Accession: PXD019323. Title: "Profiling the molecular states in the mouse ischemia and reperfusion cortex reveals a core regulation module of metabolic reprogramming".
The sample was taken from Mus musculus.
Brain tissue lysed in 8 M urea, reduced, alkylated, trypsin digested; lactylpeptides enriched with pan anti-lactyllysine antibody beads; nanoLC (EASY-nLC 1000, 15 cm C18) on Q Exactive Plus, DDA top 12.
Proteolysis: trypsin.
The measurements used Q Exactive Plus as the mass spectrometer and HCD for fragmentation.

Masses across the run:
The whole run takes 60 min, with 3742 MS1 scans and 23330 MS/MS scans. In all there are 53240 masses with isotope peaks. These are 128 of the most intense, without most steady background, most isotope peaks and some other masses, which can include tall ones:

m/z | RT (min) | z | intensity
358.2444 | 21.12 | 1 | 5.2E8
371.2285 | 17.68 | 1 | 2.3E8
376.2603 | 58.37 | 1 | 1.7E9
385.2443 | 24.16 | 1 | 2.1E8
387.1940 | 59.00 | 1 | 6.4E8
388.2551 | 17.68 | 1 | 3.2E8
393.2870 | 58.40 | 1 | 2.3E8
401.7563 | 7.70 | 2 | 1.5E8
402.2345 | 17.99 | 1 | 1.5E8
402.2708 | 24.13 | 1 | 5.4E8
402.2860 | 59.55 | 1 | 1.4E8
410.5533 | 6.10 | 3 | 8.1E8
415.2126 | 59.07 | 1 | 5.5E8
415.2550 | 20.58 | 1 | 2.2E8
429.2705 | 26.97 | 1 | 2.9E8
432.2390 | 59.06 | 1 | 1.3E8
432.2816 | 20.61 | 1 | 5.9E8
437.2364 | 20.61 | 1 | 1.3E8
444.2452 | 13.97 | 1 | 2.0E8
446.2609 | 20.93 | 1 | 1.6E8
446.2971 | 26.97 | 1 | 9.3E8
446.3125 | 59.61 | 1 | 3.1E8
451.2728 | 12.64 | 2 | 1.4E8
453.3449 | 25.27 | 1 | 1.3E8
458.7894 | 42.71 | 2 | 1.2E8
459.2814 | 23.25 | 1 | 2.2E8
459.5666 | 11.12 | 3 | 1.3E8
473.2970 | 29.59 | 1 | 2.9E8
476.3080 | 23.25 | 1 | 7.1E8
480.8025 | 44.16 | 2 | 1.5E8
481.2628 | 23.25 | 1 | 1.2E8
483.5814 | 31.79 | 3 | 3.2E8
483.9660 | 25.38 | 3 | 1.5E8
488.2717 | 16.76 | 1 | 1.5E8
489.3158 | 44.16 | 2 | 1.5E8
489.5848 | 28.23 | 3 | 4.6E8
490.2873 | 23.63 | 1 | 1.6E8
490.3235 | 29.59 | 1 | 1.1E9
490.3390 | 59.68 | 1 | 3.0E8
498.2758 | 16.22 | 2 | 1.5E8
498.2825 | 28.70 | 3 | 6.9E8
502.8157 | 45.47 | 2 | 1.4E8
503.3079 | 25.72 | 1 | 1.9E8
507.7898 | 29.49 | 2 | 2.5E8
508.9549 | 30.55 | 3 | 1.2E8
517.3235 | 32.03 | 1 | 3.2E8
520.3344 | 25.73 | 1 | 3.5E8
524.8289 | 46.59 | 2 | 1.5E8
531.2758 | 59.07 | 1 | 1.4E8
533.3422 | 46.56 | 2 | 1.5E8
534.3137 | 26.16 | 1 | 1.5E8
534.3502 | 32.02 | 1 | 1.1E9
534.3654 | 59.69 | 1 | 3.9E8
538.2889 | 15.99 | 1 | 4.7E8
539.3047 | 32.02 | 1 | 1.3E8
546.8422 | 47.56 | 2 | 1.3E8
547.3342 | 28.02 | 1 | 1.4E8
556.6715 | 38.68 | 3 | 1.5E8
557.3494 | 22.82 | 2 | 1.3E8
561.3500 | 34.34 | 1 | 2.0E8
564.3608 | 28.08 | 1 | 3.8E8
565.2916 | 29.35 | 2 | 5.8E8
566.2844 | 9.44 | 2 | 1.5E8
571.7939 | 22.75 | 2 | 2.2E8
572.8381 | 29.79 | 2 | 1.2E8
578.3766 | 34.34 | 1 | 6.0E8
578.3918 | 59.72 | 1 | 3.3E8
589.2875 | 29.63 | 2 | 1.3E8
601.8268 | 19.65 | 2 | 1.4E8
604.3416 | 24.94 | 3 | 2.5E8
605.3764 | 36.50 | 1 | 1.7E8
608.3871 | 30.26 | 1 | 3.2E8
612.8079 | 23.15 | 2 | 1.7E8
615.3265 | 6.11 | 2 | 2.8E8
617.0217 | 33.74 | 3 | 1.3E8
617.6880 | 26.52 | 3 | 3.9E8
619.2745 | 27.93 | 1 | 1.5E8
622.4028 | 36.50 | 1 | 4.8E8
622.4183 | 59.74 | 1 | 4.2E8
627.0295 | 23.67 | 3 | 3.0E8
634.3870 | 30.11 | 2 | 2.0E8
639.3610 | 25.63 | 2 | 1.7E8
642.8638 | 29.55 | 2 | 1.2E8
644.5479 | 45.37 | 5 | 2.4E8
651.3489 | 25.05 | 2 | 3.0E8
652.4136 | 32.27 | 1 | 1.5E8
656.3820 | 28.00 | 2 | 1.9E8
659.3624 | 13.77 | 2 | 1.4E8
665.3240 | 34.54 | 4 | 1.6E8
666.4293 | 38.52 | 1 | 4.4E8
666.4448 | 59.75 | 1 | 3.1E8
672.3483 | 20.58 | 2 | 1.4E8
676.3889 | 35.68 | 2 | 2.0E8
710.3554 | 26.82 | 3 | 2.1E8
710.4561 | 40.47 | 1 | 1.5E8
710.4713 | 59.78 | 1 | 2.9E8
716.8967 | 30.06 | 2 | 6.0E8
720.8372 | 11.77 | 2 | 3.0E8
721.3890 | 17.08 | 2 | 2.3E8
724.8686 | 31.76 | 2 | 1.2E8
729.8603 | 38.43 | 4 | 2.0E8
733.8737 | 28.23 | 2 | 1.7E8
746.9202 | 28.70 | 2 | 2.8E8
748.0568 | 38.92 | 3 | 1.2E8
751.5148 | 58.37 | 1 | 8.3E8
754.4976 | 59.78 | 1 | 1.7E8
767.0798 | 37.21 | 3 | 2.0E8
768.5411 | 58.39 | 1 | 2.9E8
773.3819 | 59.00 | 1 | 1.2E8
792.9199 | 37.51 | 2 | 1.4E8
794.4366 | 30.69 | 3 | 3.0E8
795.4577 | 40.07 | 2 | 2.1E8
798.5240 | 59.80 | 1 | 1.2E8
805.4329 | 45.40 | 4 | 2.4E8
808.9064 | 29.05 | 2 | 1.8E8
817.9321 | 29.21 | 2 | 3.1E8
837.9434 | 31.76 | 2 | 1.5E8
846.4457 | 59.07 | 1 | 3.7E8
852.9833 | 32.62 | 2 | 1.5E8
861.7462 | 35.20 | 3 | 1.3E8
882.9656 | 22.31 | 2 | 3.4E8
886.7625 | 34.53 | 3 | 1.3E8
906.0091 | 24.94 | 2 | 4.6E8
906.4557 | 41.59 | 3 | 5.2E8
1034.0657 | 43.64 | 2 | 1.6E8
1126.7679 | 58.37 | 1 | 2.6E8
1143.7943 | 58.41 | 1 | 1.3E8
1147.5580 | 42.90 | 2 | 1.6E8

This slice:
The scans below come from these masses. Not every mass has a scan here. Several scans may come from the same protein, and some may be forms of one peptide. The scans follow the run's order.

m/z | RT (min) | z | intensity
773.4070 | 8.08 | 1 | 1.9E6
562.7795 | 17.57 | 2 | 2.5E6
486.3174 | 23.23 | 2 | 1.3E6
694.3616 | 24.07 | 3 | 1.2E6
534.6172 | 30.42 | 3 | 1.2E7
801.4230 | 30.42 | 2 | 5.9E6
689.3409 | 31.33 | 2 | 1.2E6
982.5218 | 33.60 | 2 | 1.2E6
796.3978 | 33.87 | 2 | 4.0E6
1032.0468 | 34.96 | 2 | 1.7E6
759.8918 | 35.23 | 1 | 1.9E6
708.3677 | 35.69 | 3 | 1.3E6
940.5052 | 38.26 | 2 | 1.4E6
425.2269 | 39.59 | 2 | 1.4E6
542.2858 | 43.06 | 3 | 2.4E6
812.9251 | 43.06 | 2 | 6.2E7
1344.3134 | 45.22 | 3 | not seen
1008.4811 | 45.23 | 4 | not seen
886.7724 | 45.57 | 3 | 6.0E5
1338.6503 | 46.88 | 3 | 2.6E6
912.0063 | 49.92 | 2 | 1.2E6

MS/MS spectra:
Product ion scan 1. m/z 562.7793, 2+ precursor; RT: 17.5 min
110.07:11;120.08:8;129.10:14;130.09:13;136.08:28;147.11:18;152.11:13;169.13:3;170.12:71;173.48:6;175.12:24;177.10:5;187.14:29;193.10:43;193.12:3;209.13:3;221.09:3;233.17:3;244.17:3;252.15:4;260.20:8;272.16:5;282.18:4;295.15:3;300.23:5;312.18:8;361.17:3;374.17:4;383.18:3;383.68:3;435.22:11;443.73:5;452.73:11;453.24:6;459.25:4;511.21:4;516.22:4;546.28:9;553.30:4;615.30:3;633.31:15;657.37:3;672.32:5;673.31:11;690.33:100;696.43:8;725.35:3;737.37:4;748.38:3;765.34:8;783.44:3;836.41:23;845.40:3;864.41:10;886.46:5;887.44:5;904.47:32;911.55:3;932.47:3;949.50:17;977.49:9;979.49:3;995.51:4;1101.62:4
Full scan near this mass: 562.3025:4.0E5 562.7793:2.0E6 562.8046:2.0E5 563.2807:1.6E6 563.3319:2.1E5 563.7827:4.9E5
Interpretation: GYK(+86.04)GSSFHR, probable, 90%
Protein: Peptidyl-prolyl cis-trans isomerase A (Ppia, P17742)
Explained peaks: 690.33 [y6] | 193.10 [a2] | 904.47 [y7] | 136.08 [imm(Y)] | 175.12 [y1] | 633.31 [y5] | 452.73 [y7(2+)] | 435.22 [b3] | 673.31 [y6-NH3] | 110.07 [imm(H)] | 546.28 [y4] | 312.18 [y2] | 120.08 [imm(F)] | 887.44 [y7-NH3] | 886.46 [y7-H2O] | 272.16 [internal-K(+86.04)G] | 443.73 [y7-H2O(2+)] | 672.32 [y6-H2O] | 459.25 [y3] | 221.09 [b2] | 244.17 [internal-K(+86.04)G-CO] | 295.15 [y2-NH3] | 615.30 [y5-H2O]

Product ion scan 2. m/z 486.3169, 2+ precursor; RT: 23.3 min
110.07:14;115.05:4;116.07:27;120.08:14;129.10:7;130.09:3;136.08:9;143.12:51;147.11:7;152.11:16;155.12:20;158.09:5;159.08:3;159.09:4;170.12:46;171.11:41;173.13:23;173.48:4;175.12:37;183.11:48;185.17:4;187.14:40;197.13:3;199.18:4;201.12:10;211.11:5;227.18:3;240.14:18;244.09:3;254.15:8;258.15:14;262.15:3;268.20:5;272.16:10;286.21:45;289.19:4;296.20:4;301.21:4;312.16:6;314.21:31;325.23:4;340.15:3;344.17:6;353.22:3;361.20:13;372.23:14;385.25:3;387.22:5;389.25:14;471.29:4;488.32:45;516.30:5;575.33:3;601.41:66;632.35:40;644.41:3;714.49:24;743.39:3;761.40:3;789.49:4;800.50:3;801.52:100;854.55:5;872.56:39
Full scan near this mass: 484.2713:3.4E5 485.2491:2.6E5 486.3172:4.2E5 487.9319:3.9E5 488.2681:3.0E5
Interpretation: VASLLVK(+86.04)R, probable, 90%
Protein: Hypoxanthine-guanine phosphoribosyltransferase (Hprt1, P00493)
Explained peaks: 801.52 [y6] | 601.41 [y4] | 143.12 [a2] | 183.11 [internal-SL-H2O] | 488.32 [y3] | 286.21 [internal-VK(+86.04)-CO] | 171.11 [b2] | 872.56 [y7] | 175.12 [y1] | 314.21 [internal-VK(+86.04)] | 714.49 [y5] | 173.13 [internal-SL-CO] | 240.14 [b3-H2O] | 258.15 [b3] | 372.23 [y2-NH3] | 389.25 [y2] | 272.16 [internal-ASL] | 201.12 [internal-SL] | 254.15 [internal-ASL-H2O] | 158.09 [y1-NH3] | 854.55 [y7-H2O] | 471.29 [y3-NH3] | 301.21 [y4(2+)] | 199.18 [internal-LL-CO] | 353.22 [b4-H2O] | 227.18 [internal-LL] | 159.08 [internal-AS] | 385.25 [internal-ASLL]

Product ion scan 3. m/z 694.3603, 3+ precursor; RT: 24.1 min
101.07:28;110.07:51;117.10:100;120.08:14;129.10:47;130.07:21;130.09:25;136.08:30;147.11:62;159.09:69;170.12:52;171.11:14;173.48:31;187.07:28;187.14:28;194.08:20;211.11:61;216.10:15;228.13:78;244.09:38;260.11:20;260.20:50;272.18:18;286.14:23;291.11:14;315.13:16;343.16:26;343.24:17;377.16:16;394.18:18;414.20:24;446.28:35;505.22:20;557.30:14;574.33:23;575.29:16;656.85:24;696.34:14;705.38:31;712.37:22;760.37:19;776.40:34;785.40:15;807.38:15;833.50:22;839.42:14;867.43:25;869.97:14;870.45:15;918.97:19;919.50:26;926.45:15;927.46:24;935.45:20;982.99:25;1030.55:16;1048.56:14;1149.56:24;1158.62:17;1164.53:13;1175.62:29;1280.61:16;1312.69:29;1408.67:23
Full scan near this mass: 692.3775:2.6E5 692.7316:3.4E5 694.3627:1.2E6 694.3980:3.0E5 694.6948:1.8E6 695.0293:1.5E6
Interpretation: VQDAVQQHQQK(+86.04)MQWLK, probable, 90%
Protein: ATPase family AAA domain-containing protein 3A (Atad3a, Q925I1)
Explained peaks: 228.13 [b2] | 159.09 [imm(W)] | 147.11 [y1] | 211.11 [b2-NH3] | 110.07 [imm(H)] | 260.20 [y2] | 129.10 [y1-H2O] | 244.09 [internal-QD] | 446.28 [y3] | 776.40 [y11-NH3(2+)] | 705.38 [y5] | 1312.69 [y9] | 1175.62 [y8] | 101.07 [imm(Q)] | 187.07 [internal-DA] | 919.50 [y6] | 343.16 [b3] | 982.99 [y15-NH3(2+)] | 130.09 [y1-NH3] | 927.46 [y14(2+)] | 414.20 [b4] | 656.85 [y9(2+)] | 574.33 [y4] | 286.14 [internal-DAV] | 712.37 [y10-NH3(2+)] | 260.11 [internal-MQ] | 918.97 [y14-NH3(2+)] | 394.18 [internal-QQH] | 1030.55 [y7-NH3] | 216.10 [internal-QD-CO] | 171.11 [internal-AV] | 869.97 [y13(2+)] | 557.30 [y4-NH3]

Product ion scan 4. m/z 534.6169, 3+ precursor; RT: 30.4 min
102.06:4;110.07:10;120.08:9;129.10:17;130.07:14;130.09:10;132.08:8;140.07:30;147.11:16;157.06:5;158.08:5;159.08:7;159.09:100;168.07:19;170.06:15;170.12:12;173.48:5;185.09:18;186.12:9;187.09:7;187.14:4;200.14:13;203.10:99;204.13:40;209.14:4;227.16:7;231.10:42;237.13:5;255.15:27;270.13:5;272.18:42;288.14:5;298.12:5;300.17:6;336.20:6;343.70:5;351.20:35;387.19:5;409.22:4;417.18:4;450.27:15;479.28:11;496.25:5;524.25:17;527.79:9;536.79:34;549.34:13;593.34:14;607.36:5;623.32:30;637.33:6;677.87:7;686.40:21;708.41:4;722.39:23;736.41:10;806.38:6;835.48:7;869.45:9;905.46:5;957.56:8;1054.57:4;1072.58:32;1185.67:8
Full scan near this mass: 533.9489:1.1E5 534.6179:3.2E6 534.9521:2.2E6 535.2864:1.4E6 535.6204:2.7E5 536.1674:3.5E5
Interpretation: TEWLDGK(+86.04)HVVFGK, probable, 90%
Protein: Peptidyl-prolyl cis-trans isomerase A (Ppia, P17742)
Explained peaks: 159.09 [imm(W)] | 203.10 [a2] | 231.10 [b2] | 272.18 [internal-WL-CO] | 204.13 [y2] | 351.20 [y3] | 536.79 [y9(2+)] | 1072.58 [y9] | 686.40 [y6] | 129.10 [y1-H2O] | 524.25 [internal-DGK(+86.04)H] | 147.11 [y1] | 450.27 [y4] | 593.34 [y10(2+)] | 549.34 [y5] | 479.28 [y8(2+)] | 130.09 [y1-NH3] | 110.07 [imm(H)] | 186.12 [y2-H2O] | 527.79 [y9-H2O(2+)] | 120.08 [imm(F)] | 957.56 [y8] | 1185.67 [y10] | 677.87 [y11-NH3(2+)] | 336.20 [internal-HVV] | 300.17 [internal-WL] | 237.13 [internal-HV] | 387.19 [internal-DGK(+86.04)] | 343.70 [y6(2+)] | 1054.57 [y9-H2O] | 409.22 [internal-GK(+86.04)H] | 209.14 [internal-HV-CO] | 417.18 [b3] | 102.06 [imm(E)]

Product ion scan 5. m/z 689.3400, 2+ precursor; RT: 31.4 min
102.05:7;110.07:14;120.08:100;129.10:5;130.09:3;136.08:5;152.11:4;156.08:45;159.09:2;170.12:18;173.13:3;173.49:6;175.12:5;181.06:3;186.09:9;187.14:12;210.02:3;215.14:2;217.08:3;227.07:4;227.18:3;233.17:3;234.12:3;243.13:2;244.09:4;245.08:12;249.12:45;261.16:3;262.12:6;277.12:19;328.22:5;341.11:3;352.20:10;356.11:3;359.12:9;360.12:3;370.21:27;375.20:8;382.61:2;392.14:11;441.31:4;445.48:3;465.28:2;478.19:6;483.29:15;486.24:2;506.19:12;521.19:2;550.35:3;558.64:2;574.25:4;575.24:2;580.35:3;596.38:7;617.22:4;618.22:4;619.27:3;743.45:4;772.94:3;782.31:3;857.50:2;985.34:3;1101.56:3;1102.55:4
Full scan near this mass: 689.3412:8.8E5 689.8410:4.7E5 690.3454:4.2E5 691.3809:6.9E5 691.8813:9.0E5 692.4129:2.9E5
Interpretation: FEDENFILK(+86.04)H, probable, 90%
Protein: Peptidyl-prolyl cis-trans isomerase A (Ppia, P17742)
Explained peaks: 120.08 [imm(F)] | 156.08 [y1] | 249.12 [a2] | 370.21 [y2] | 277.12 [b2] | 483.29 [y3] | 110.07 [imm(H)] | 245.08 [internal-ED] | 506.19 [internal-DENF] | 392.14 [b3] | 352.20 [y2-H2O] | 359.12 [internal-DEN] | 375.20 [internal-NFI] | 596.38 [y4] | 102.05 [imm(E)] | 262.12 [internal-NF] | 328.22 [internal-LK(+86.04)] | 743.45 [y5] | 227.07 [internal-ED-H2O] | 441.31 [internal-ILK(+86.04)] | 617.22 [b5-H2O] | 244.09 [internal-EN] | 234.12 [internal-NF-CO] | 782.31 [b6] | 1101.56 [y8] | 227.18 [internal-IL] | 341.11 [internal-DEN-H2O] | 465.28 [y3-H2O] | 857.50 [y6] | 521.19 [b4]

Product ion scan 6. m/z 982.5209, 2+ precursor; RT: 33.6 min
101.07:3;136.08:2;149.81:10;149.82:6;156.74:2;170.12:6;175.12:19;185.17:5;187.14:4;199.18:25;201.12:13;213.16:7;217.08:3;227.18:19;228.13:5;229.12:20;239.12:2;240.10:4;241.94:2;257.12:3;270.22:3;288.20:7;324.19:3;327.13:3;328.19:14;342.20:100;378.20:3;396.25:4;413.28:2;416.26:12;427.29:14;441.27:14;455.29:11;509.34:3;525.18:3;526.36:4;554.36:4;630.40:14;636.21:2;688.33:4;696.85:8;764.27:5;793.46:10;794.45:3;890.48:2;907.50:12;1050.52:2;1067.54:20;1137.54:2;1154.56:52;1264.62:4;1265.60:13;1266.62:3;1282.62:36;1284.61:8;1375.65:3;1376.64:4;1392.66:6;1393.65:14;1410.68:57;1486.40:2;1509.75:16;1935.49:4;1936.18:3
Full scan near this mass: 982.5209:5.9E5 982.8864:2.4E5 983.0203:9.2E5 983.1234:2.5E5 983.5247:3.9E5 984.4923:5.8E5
Interpretation: LLDLVQQSC(+57.02)NYK(+86.04)QLR, probable, 90%
Protein: NHP2-like protein 1 (Snu13, Q9D0T1)
Explained peaks: 342.20 [b3] | 1410.68 [y10] | 1154.56 [y8] | 1282.62 [y9] | 199.18 [a2] | 229.12 [internal-LD] | 1067.54 [y7] | 175.12 [y1] | 227.18 [b2] | 1509.75 [y11] | 427.29 [a4] | 328.19 [internal-DLV] | 1393.65 [y10-NH3] | 441.27 [internal-LDLV] | 630.40 [y4] | 1265.60 [y9-NH3] | 201.12 [internal-LD-CO] | 907.50 [y6] | 416.26 [y3] | 455.29 [b4] | 793.46 [y5] | 696.85 [y10-H2O(2+)] | 213.16 [internal-LV] | 288.20 [y2] | 185.17 [internal-LV-CO] | 228.13 [internal-VQ] | 554.36 [b5] | 1264.62 [y9-H2O] | 526.36 [a5] | 257.12 [internal-QQ] | 525.18 [internal-SC(+57.02)NY] | 324.19 [b3-H2O] | 101.07 [imm(Q)] | 378.20 [internal-YK(+86.04)] | 1137.54 [y8-NH3] | 136.08 [imm(Y)] | 890.48 [y6-NH3]

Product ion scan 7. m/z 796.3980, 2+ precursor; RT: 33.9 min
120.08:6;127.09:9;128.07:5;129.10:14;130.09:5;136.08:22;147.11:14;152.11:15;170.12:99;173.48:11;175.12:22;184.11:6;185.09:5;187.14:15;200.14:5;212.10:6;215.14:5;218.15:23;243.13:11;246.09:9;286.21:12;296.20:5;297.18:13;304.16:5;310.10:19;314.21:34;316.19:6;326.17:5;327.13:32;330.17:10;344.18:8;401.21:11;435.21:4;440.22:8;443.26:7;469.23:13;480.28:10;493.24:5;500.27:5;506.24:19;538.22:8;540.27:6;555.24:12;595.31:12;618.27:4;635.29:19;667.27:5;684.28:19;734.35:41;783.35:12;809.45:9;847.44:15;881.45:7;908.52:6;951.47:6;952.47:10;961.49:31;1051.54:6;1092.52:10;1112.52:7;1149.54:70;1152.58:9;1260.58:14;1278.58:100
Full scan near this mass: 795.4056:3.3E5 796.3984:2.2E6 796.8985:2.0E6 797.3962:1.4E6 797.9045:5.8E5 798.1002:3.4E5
Interpretation: VK(+86.04)EGMNIVEAMER, probable, 90%
Protein: Peptidyl-prolyl cis-trans isomerase A (Ppia, P17742)
Explained peaks: 1278.58 [y11] | 1149.54 [y10] | 734.35 [y6] | 314.21 [b2] | 961.49 [y8] | 175.12 [y1] | 506.24 [y4] | 635.29 [y5] | 847.44 [y7] | 1260.58 [y11-H2O] | 297.18 [b2-NH3] | 286.21 [a2] | 401.21 [internal-K(+86.04)EG] | 1092.52 [y9] | 246.09 [internal-MN] | 344.18 [internal-K(+86.04)E] | 443.26 [b3] | 316.19 [internal-K(+86.04)E-CO] | 500.27 [b4] | 326.17 [internal-K(+86.04)E-H2O] | 296.20 [b2-H2O] | 304.16 [y2] | 435.21 [y3]

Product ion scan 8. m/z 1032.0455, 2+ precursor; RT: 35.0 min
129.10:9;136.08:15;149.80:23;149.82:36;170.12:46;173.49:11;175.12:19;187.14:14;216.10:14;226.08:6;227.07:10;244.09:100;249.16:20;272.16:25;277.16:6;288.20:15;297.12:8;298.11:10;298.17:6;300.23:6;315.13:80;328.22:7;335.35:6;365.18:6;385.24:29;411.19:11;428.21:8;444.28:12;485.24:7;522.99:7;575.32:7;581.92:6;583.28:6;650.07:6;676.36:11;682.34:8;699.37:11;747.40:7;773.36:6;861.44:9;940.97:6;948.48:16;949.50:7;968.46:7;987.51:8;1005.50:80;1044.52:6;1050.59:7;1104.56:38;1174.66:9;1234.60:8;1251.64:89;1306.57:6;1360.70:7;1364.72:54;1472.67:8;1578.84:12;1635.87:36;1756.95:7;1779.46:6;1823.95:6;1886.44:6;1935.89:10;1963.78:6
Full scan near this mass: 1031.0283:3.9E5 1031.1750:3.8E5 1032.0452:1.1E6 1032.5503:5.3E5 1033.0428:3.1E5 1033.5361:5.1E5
Interpretation: NEAIGK(+86.04)IFVGSNATGTELR, probable, 90%
Protein: Synaptotagmin-2 (Syt2, P46097)
Explained peaks: 244.09 [b2] | 1251.64 [y12] | 315.13 [b3] | 1005.50 [y10] | 1364.72 [y13] | 1104.56 [y11] | 1635.87 [y15] | 385.24 [internal-IGK(+86.04)] | 272.16 [internal-GK(+86.04)] | 175.12 [y1] | 948.48 [y9] | 288.20 [y2] | 216.10 [a2] | 1578.84 [y14] | 699.37 [b6] | 676.36 [y6] | 411.19 [b4-NH3] | 298.11 [b3-NH3] | 227.07 [b2-NH3] | 861.44 [y8] | 428.21 [b4] | 1234.60 [y12-NH3] | 297.12 [b3-H2O] | 682.34 [b6-NH3] | 575.32 [y5] | 328.22 [internal-K(+86.04)I] | 747.40 [y7] | 485.24 [b5] | 300.23 [internal-K(+86.04)I-CO] | 226.08 [b2-H2O]

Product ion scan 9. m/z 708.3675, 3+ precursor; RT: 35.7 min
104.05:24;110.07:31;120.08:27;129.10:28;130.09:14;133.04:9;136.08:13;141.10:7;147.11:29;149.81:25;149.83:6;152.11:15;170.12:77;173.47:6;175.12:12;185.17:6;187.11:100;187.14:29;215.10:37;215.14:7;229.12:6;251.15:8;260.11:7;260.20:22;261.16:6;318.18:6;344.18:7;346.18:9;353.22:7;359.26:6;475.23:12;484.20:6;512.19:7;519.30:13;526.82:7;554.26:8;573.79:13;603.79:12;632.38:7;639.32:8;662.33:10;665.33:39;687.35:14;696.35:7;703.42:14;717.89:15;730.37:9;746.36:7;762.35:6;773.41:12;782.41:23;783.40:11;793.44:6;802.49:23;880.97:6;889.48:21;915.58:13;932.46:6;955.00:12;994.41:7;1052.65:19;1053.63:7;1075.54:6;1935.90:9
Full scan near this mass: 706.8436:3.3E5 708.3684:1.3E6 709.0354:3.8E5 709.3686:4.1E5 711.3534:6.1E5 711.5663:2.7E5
Interpretation: DVMK(+86.04)EMGGHHIVALC(+57.02)VLK, probable, 90%
Protein: Hypoxanthine-guanine phosphoribosyltransferase (Hprt1, P00493)
Explained peaks: 187.11 [a2] | 215.10 [b2] | 110.07 [imm(H)] | 147.11 [y1] | 129.10 [y1-H2O] | 104.05 [imm(M)] | 802.49 [y7] | 782.41 [y14(2+)] | 260.20 [y2] | 889.48 [y15(2+)] | 1052.65 [y9] | 717.89 [y13(2+)] | 130.09 [y1-NH3] | 703.42 [y6] | 519.30 [y4] | 915.58 [y8] | 773.41 [y14-H2O(2+)] | 955.00 [y16(2+)] | 475.23 [internal-MK(+86.04)E] | 346.18 [internal-MK(+86.04)] | 133.04 [imm(C(cam))] | 251.15 [internal-HI] | 260.11 [internal-C(+57.02)V] | 344.18 [internal-K(+86.04)E] | 632.38 [y5] | 746.36 [b13(2+)] | 526.82 [y9(2+)] | 318.18 [internal-MK(+86.04)-CO] | 932.46 [b16(2+)] | 880.97 [y15-NH3(2+)] | 359.26 [y3]

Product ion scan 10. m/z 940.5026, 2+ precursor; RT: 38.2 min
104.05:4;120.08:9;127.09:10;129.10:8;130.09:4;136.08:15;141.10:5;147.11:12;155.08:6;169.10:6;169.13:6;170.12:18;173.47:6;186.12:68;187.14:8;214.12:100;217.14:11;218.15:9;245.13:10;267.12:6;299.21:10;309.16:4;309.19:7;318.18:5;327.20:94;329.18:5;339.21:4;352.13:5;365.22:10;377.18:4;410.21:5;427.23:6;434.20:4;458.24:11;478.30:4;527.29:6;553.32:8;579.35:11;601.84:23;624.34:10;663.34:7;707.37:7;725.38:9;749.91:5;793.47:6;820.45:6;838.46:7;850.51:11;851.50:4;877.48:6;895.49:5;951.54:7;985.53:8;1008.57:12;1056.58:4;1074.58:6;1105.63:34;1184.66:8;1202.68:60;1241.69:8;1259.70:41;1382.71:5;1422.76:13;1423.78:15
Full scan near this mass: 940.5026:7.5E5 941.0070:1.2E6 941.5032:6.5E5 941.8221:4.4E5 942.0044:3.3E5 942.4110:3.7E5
Interpretation: NVLMYGPPGTGK(+86.04)TLFAK, probable, 90%
Protein: ATPase family AAA domain-containing protein 3A (Atad3a, Q925I1)
Explained peaks: 214.12 [b2] | 327.20 [b3] | 186.12 [a2] | 1202.68 [y11] | 1259.70 [y12] | 1105.63 [y10] | 601.84 [y11(2+)] | 136.08 [imm(Y)] | 1423.78 [y13 iso1] | 1422.76 [y13] | 1008.57 [y9] | 147.11 [y1] | 217.14 [internal-LM-CO] | 850.51 [y7] | 579.35 [y5] | 458.24 [b4] | 624.34 [internal-PPGTGK(+86.04)] | 365.22 [y3] | 299.21 [a3] | 245.13 [internal-LM] | 127.09 [internal-GP-CO] | 120.08 [imm(F)] | 218.15 [y2] | 129.10 [y1-H2O] | 1184.66 [y11-H2O] | 1241.69 [y12-H2O] | 553.32 [y10(2+)] | 309.19 [b3-H2O] | 951.54 [y8] | 155.08 [internal-GP] | 793.47 [y6] | 527.29 [internal-PGTGK(+86.04)] | 352.13 [internal-MYG] | 410.21 [internal-PPGTG] | 130.09 [y1-NH3] | 309.16 [internal-GPPG] | 478.30 [y4] | 104.05 [imm(M)]

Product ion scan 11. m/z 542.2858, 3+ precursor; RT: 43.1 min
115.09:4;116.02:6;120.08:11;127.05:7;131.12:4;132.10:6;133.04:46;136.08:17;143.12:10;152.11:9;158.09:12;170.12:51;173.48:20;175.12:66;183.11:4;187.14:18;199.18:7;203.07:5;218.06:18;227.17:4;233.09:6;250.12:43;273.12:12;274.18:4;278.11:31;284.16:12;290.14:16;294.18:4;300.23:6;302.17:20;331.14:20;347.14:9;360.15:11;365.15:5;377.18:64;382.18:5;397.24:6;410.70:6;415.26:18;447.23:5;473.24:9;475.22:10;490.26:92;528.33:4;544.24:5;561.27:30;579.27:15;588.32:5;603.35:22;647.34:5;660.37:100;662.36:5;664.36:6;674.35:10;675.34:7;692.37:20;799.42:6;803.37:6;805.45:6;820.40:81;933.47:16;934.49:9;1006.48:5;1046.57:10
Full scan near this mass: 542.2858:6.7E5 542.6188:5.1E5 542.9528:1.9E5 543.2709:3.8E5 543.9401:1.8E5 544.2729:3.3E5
Interpretation: NYSK(+86.04)LLC(+57.02)GLLSDR, probable, 90%
Protein: Macrophage migration inhibitory factor (Mif, P34884)
Explained peaks: 660.37 [y6] | 490.26 [y4] | 820.40 [y7] | 175.12 [y1] | 377.18 [y3] | 133.04 [imm(C(cam))] | 250.12 [a2] | 278.11 [b2] | 561.27 [b4-H2O] | 603.35 [y5] | 331.14 [internal-LC(+57.02)G] | 302.17 [y5(2+)] | 692.37 [b5] | 218.06 [internal-C(+57.02)G] | 415.26 [internal-SK(+86.04)L] | 136.08 [imm(Y)] | 290.14 [y2] | 933.47 [y8] | 579.27 [b4] | 158.09 [y1-NH3] | 273.12 [y2-NH3] | 360.15 [y3-NH3] | 1046.57 [y9] | 674.35 [b5-H2O] | 347.14 [b3-H2O] | 473.24 [y4-NH3] | 675.34 [b5-NH3] | 199.18 [internal-LL-CO] | 805.45 [b6] | 397.24 [internal-SK(+86.04)L-H2O] | 803.37 [y7-NH3] | 410.70 [y7(2+)] | 664.36 [a5] | 365.15 [b3] | 203.07 [internal-SD] | 227.17 [internal-LL]

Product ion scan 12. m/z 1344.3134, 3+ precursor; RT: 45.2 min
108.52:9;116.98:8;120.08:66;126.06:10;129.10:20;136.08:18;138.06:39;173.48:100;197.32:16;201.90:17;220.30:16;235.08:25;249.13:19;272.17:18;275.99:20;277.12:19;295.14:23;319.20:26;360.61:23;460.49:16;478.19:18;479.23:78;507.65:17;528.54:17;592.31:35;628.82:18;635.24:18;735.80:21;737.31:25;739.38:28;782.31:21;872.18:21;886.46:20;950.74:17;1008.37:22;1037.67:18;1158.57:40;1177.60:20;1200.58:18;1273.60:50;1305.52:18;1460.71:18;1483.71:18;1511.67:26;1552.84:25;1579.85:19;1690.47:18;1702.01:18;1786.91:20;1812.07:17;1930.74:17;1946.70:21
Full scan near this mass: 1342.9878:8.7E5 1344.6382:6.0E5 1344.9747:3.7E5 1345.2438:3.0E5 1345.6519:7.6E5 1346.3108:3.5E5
Interpretation: FEDENFILK(+86.04)HTGPGILSM(+15.99)ANAGPNTN(+0.98)GSQFFIC(+57.02)TAK isolated at M+1, possible, 40% or something unlisted, possible, 60%
Protein: Peptidyl-prolyl cis-trans isomerase A (Ppia, P17742), if the peptide is right
Explained peaks: 479.23 [y4] | 120.08 [imm(F)] | 1273.60 [y11] | 1158.57 [y10] | 592.31 [y5] | 739.38 [y6] | 319.20 [y3] | 782.31 [b6] | 129.10 [y1-H2O] | 886.46 [y7] | 277.12 [b2] | 249.13 [a2] | 1460.71 [b11]

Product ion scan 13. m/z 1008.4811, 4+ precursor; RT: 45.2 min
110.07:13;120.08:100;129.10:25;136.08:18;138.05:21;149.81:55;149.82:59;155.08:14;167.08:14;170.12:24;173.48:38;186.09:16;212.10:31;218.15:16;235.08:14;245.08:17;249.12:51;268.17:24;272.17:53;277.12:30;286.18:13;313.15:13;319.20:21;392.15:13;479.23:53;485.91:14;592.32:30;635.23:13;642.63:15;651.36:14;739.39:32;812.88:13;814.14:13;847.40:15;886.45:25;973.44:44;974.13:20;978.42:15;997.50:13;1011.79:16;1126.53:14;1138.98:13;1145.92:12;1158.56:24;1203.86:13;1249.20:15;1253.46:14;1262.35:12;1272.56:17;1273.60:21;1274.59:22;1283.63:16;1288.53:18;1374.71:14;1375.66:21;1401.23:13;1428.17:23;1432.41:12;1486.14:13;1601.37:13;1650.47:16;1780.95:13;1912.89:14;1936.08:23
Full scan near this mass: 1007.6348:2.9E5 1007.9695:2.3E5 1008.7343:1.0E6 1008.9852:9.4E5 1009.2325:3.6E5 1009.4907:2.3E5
Interpretation: FEDENFILK(+86.04)HTGPGILSM(+15.99)ANAGPNTN(+0.98)GSQFFIC(+57.02)TAK isolated at M+1, possible, 40% or something unlisted, possible, 60%
Protein: Peptidyl-prolyl cis-trans isomerase A (Ppia, P17742), if the peptide is right
Explained peaks: 120.08 [imm(F)] | 479.23 [y4] | 249.12 [a2] | 739.39 [y6] | 212.10 [internal-GPG] | 592.32 [y5] | 277.12 [b2] | 886.45 [y7] | 129.10 [y1-H2O] | 268.17 [internal-PGI] | 1158.56 [y10] | 1428.17 [b26-NH3(2+)] | 1274.59 [y11 iso1] | 1273.60 [y11] | 319.20 [y3] | 218.15 [y2] | 392.15 [b3] | 110.07 [imm(H)] | 635.23 [b5] | 812.88 [y15-H2O(2+)]

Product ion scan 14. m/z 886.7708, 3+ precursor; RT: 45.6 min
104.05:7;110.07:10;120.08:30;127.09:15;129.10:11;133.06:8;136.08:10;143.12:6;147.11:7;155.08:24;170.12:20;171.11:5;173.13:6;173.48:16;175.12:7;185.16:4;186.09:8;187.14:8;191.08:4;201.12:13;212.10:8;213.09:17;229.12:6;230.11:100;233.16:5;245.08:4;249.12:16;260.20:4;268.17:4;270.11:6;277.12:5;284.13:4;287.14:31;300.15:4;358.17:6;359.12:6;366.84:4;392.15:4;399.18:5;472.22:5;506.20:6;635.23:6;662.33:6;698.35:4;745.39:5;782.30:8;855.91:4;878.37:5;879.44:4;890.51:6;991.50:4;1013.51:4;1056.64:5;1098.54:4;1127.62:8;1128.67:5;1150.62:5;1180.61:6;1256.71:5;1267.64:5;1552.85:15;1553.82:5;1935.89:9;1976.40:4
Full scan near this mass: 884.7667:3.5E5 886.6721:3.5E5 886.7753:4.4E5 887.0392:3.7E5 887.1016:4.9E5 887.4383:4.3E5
Interpretation: FEDENFILK(+86.04)HTGPGILSMANAGPN, possible, 40% or something unlisted, possible, 60%
Protein: Peptidyl-prolyl cis-trans isomerase A (Ppia, P17742), if the peptide is right
Explained peaks: 230.11 [y2] | 287.14 [y3] | 120.08 [imm(F)] | 155.08 [internal-GP] | 213.09 [y2-NH3] | 249.12 [a2] | 127.09 [internal-GP-CO] | 201.12 [internal-LS] | 110.07 [imm(H)] | 212.10 [y2-H2O] | 133.06 [y1] | 186.09 [internal-AN] | 782.30 [b6] | 104.05 [imm(M)] | 358.17 [y4] | 173.13 [internal-LS-CO] | 635.23 [b5] | 143.12 [internal-GI-CO] | 359.12 [internal-DEN] | 270.11 [y3-NH3] | 277.12 [b2] | 171.11 [internal-GI] | 472.22 [y5] | 878.37 [b7-NH3] | 392.15 [b3] | 245.08 [internal-ED] | 268.17 [internal-PGI]

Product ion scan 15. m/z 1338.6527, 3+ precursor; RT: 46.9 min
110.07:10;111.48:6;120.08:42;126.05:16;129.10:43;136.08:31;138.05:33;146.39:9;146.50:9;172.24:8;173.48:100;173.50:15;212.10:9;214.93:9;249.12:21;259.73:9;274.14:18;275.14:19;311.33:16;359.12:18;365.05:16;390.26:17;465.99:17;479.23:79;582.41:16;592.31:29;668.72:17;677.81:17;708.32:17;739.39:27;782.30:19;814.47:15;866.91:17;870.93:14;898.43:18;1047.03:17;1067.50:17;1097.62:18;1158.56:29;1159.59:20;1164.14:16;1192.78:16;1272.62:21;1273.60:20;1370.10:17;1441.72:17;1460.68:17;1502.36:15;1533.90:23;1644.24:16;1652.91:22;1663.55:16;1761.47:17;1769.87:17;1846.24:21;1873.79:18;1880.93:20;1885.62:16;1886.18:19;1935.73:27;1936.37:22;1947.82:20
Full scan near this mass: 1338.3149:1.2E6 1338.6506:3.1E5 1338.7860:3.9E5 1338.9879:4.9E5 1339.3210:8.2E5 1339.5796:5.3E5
Interpretation: FEDENFILK(+86.04)HTGPGILSMANAGPNTNGSQFFIC(+57.02)TAK isolated at M+1, unlikely, 35% or something unlisted, likely, 65%
Protein: Peptidyl-prolyl cis-trans isomerase A (Ppia, P17742), if the peptide is right
Explained peaks: 479.23 [y4] | 129.10 [y1-H2O] | 120.08 [imm(F)] | 592.31 [y5] | 1158.56 [y10] | 739.39 [y6] | 1272.62 [y11] | 249.12 [a2] | 1880.93 [b16-NH3] | 782.30 [b6] | 359.12 [internal-DEN] | 1460.68 [b11] | 110.07 [imm(H)] | 212.10 [internal-GPG]

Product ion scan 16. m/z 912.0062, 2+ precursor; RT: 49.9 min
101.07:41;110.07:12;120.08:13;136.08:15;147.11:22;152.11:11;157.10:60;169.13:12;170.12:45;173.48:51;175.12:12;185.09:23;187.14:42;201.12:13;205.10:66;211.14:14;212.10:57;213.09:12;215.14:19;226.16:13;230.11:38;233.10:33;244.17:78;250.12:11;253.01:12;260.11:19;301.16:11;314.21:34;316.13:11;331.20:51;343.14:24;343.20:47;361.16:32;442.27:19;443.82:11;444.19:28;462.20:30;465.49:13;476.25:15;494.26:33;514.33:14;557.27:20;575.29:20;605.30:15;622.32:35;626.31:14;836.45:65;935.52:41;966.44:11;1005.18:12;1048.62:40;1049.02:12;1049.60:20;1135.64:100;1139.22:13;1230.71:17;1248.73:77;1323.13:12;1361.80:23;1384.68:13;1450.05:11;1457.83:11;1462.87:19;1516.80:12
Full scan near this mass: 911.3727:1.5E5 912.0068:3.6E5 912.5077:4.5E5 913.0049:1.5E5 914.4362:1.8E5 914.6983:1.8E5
Interpretation: TMQTLLSLVK(+86.04)QYSPK, probable, 90%
Protein: Hypoxanthine-guanine phosphoribosyltransferase (Hprt1, P00493)
Explained peaks: 1135.64 [y9] | 244.17 [y2] | 1248.73 [y10] | 205.10 [a2] | 836.45 [y6] | 157.10 [internal-SP-CO] | 212.10 [internal-QT-H2O] | 331.20 [y3] | 343.20 [internal-K(+86.04)Q] | 187.14 [internal-TL-CO] | 101.07 [imm(Q)] | 935.52 [y7] | 1048.62 [y8] | 230.11 [internal-QT] | 622.32 [y5] | 314.21 [internal-VK(+86.04)] | 494.26 [y4] | 233.10 [b2] | 361.16 [b3] | 462.20 [b4] | 444.19 [b4-H2O] | 343.14 [b3-H2O] | 1361.80 [y11] | 185.09 [internal-SP] | 147.11 [y1] | 575.29 [b5] | 557.27 [b5-H2O] | 1462.87 [y12] | 260.11 [internal-MQ] | 215.14 [internal-TL] | 442.27 [internal-VK(+86.04)Q] | 1230.71 [y10-H2O] | 605.30 [y5-NH3] | 476.25 [y4-H2O] | 136.08 [imm(Y)] | 514.33 [internal-SLVK(+86.04)] | 226.16 [y2-H2O] | 201.12 [internal-LS]

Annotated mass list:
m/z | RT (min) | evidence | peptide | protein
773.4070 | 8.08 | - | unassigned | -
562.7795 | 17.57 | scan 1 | GYK(+86.04)GSSFHR | Ppia
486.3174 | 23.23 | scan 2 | VASLLVK(+86.04)R | Hprt1
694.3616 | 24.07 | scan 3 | VQDAVQQHQQK(+86.04)MQWLK | Atad3a
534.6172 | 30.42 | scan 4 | TEWLDGK(+86.04)HVVFGK | Ppia
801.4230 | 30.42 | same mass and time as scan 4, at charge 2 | TEWLDGK(+86.04)HVVFGK | Ppia
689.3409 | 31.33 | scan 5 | FEDENFILK(+86.04)H | Ppia
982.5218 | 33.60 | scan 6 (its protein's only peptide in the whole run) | LLDLVQQSC(+57.02)NYK(+86.04)QLR | Snu13 (rests on one peptide)
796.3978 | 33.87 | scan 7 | VK(+86.04)EGMNIVEAMER | Ppia
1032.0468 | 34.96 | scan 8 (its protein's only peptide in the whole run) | NEAIGK(+86.04)IFVGSNATGTELR | Syt2 (rests on one peptide)
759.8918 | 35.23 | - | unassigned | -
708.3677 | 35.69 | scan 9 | DVMK(+86.04)EMGGHHIVALC(+57.02)VLK | Hprt1
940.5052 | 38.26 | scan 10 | NVLMYGPPGTGK(+86.04)TLFAK | Atad3a
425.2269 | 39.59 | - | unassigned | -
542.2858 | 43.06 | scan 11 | NYSK(+86.04)LLC(+57.02)GLLSDR | Mif
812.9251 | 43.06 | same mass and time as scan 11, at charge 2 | NYSK(+86.04)LLC(+57.02)GLLSDR | Mif
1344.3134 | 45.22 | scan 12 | FEDENFILK(+86.04)HTGPGILSM(+15.99)ANAGPNTN(+0.98)GSQFFIC(+57.02)TAK isolated at M+1 (only a guess) | Ppia, if the peptide is right
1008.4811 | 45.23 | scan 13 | FEDENFILK(+86.04)HTGPGILSM(+15.99)ANAGPNTN(+0.98)GSQFFIC(+57.02)TAK isolated at M+1 (only a guess) | Ppia, if the peptide is right
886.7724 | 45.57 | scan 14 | FEDENFILK(+86.04)HTGPGILSMANAGPN (only a guess) | Ppia, if the peptide is right
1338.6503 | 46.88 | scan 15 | FEDENFILK(+86.04)HTGPGILSMANAGPNTNGSQFFIC(+57.02)TAK isolated at M+1 (only a guess) | Ppia, if the peptide is right
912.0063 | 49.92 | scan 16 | TMQTLLSLVK(+86.04)QYSPK | Hprt1

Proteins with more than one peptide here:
- Scans 1, 4, 5 and 7: 4 peptides of Peptidyl-prolyl cis-trans isomerase A (Ppia, P17742). These scans cover residues 47-55, 83-92 and 119-144 of its 164 residues. Scans 12, 13, 14 and 15 may belong here too.
- Scans 2, 9 and 16: 3 peptides of Hypoxanthine-guanine phosphoribosyltransferase (Hprt1, P00493). These scans cover residues 52-69, 142-156 and 160-167 of its 218 residues.
- Scans 3 and 10: 2 peptides of ATPase family AAA domain-containing protein 3A (Atad3a, Q925I1). These scans cover residues 346-362 and 557-572 of its 591 residues.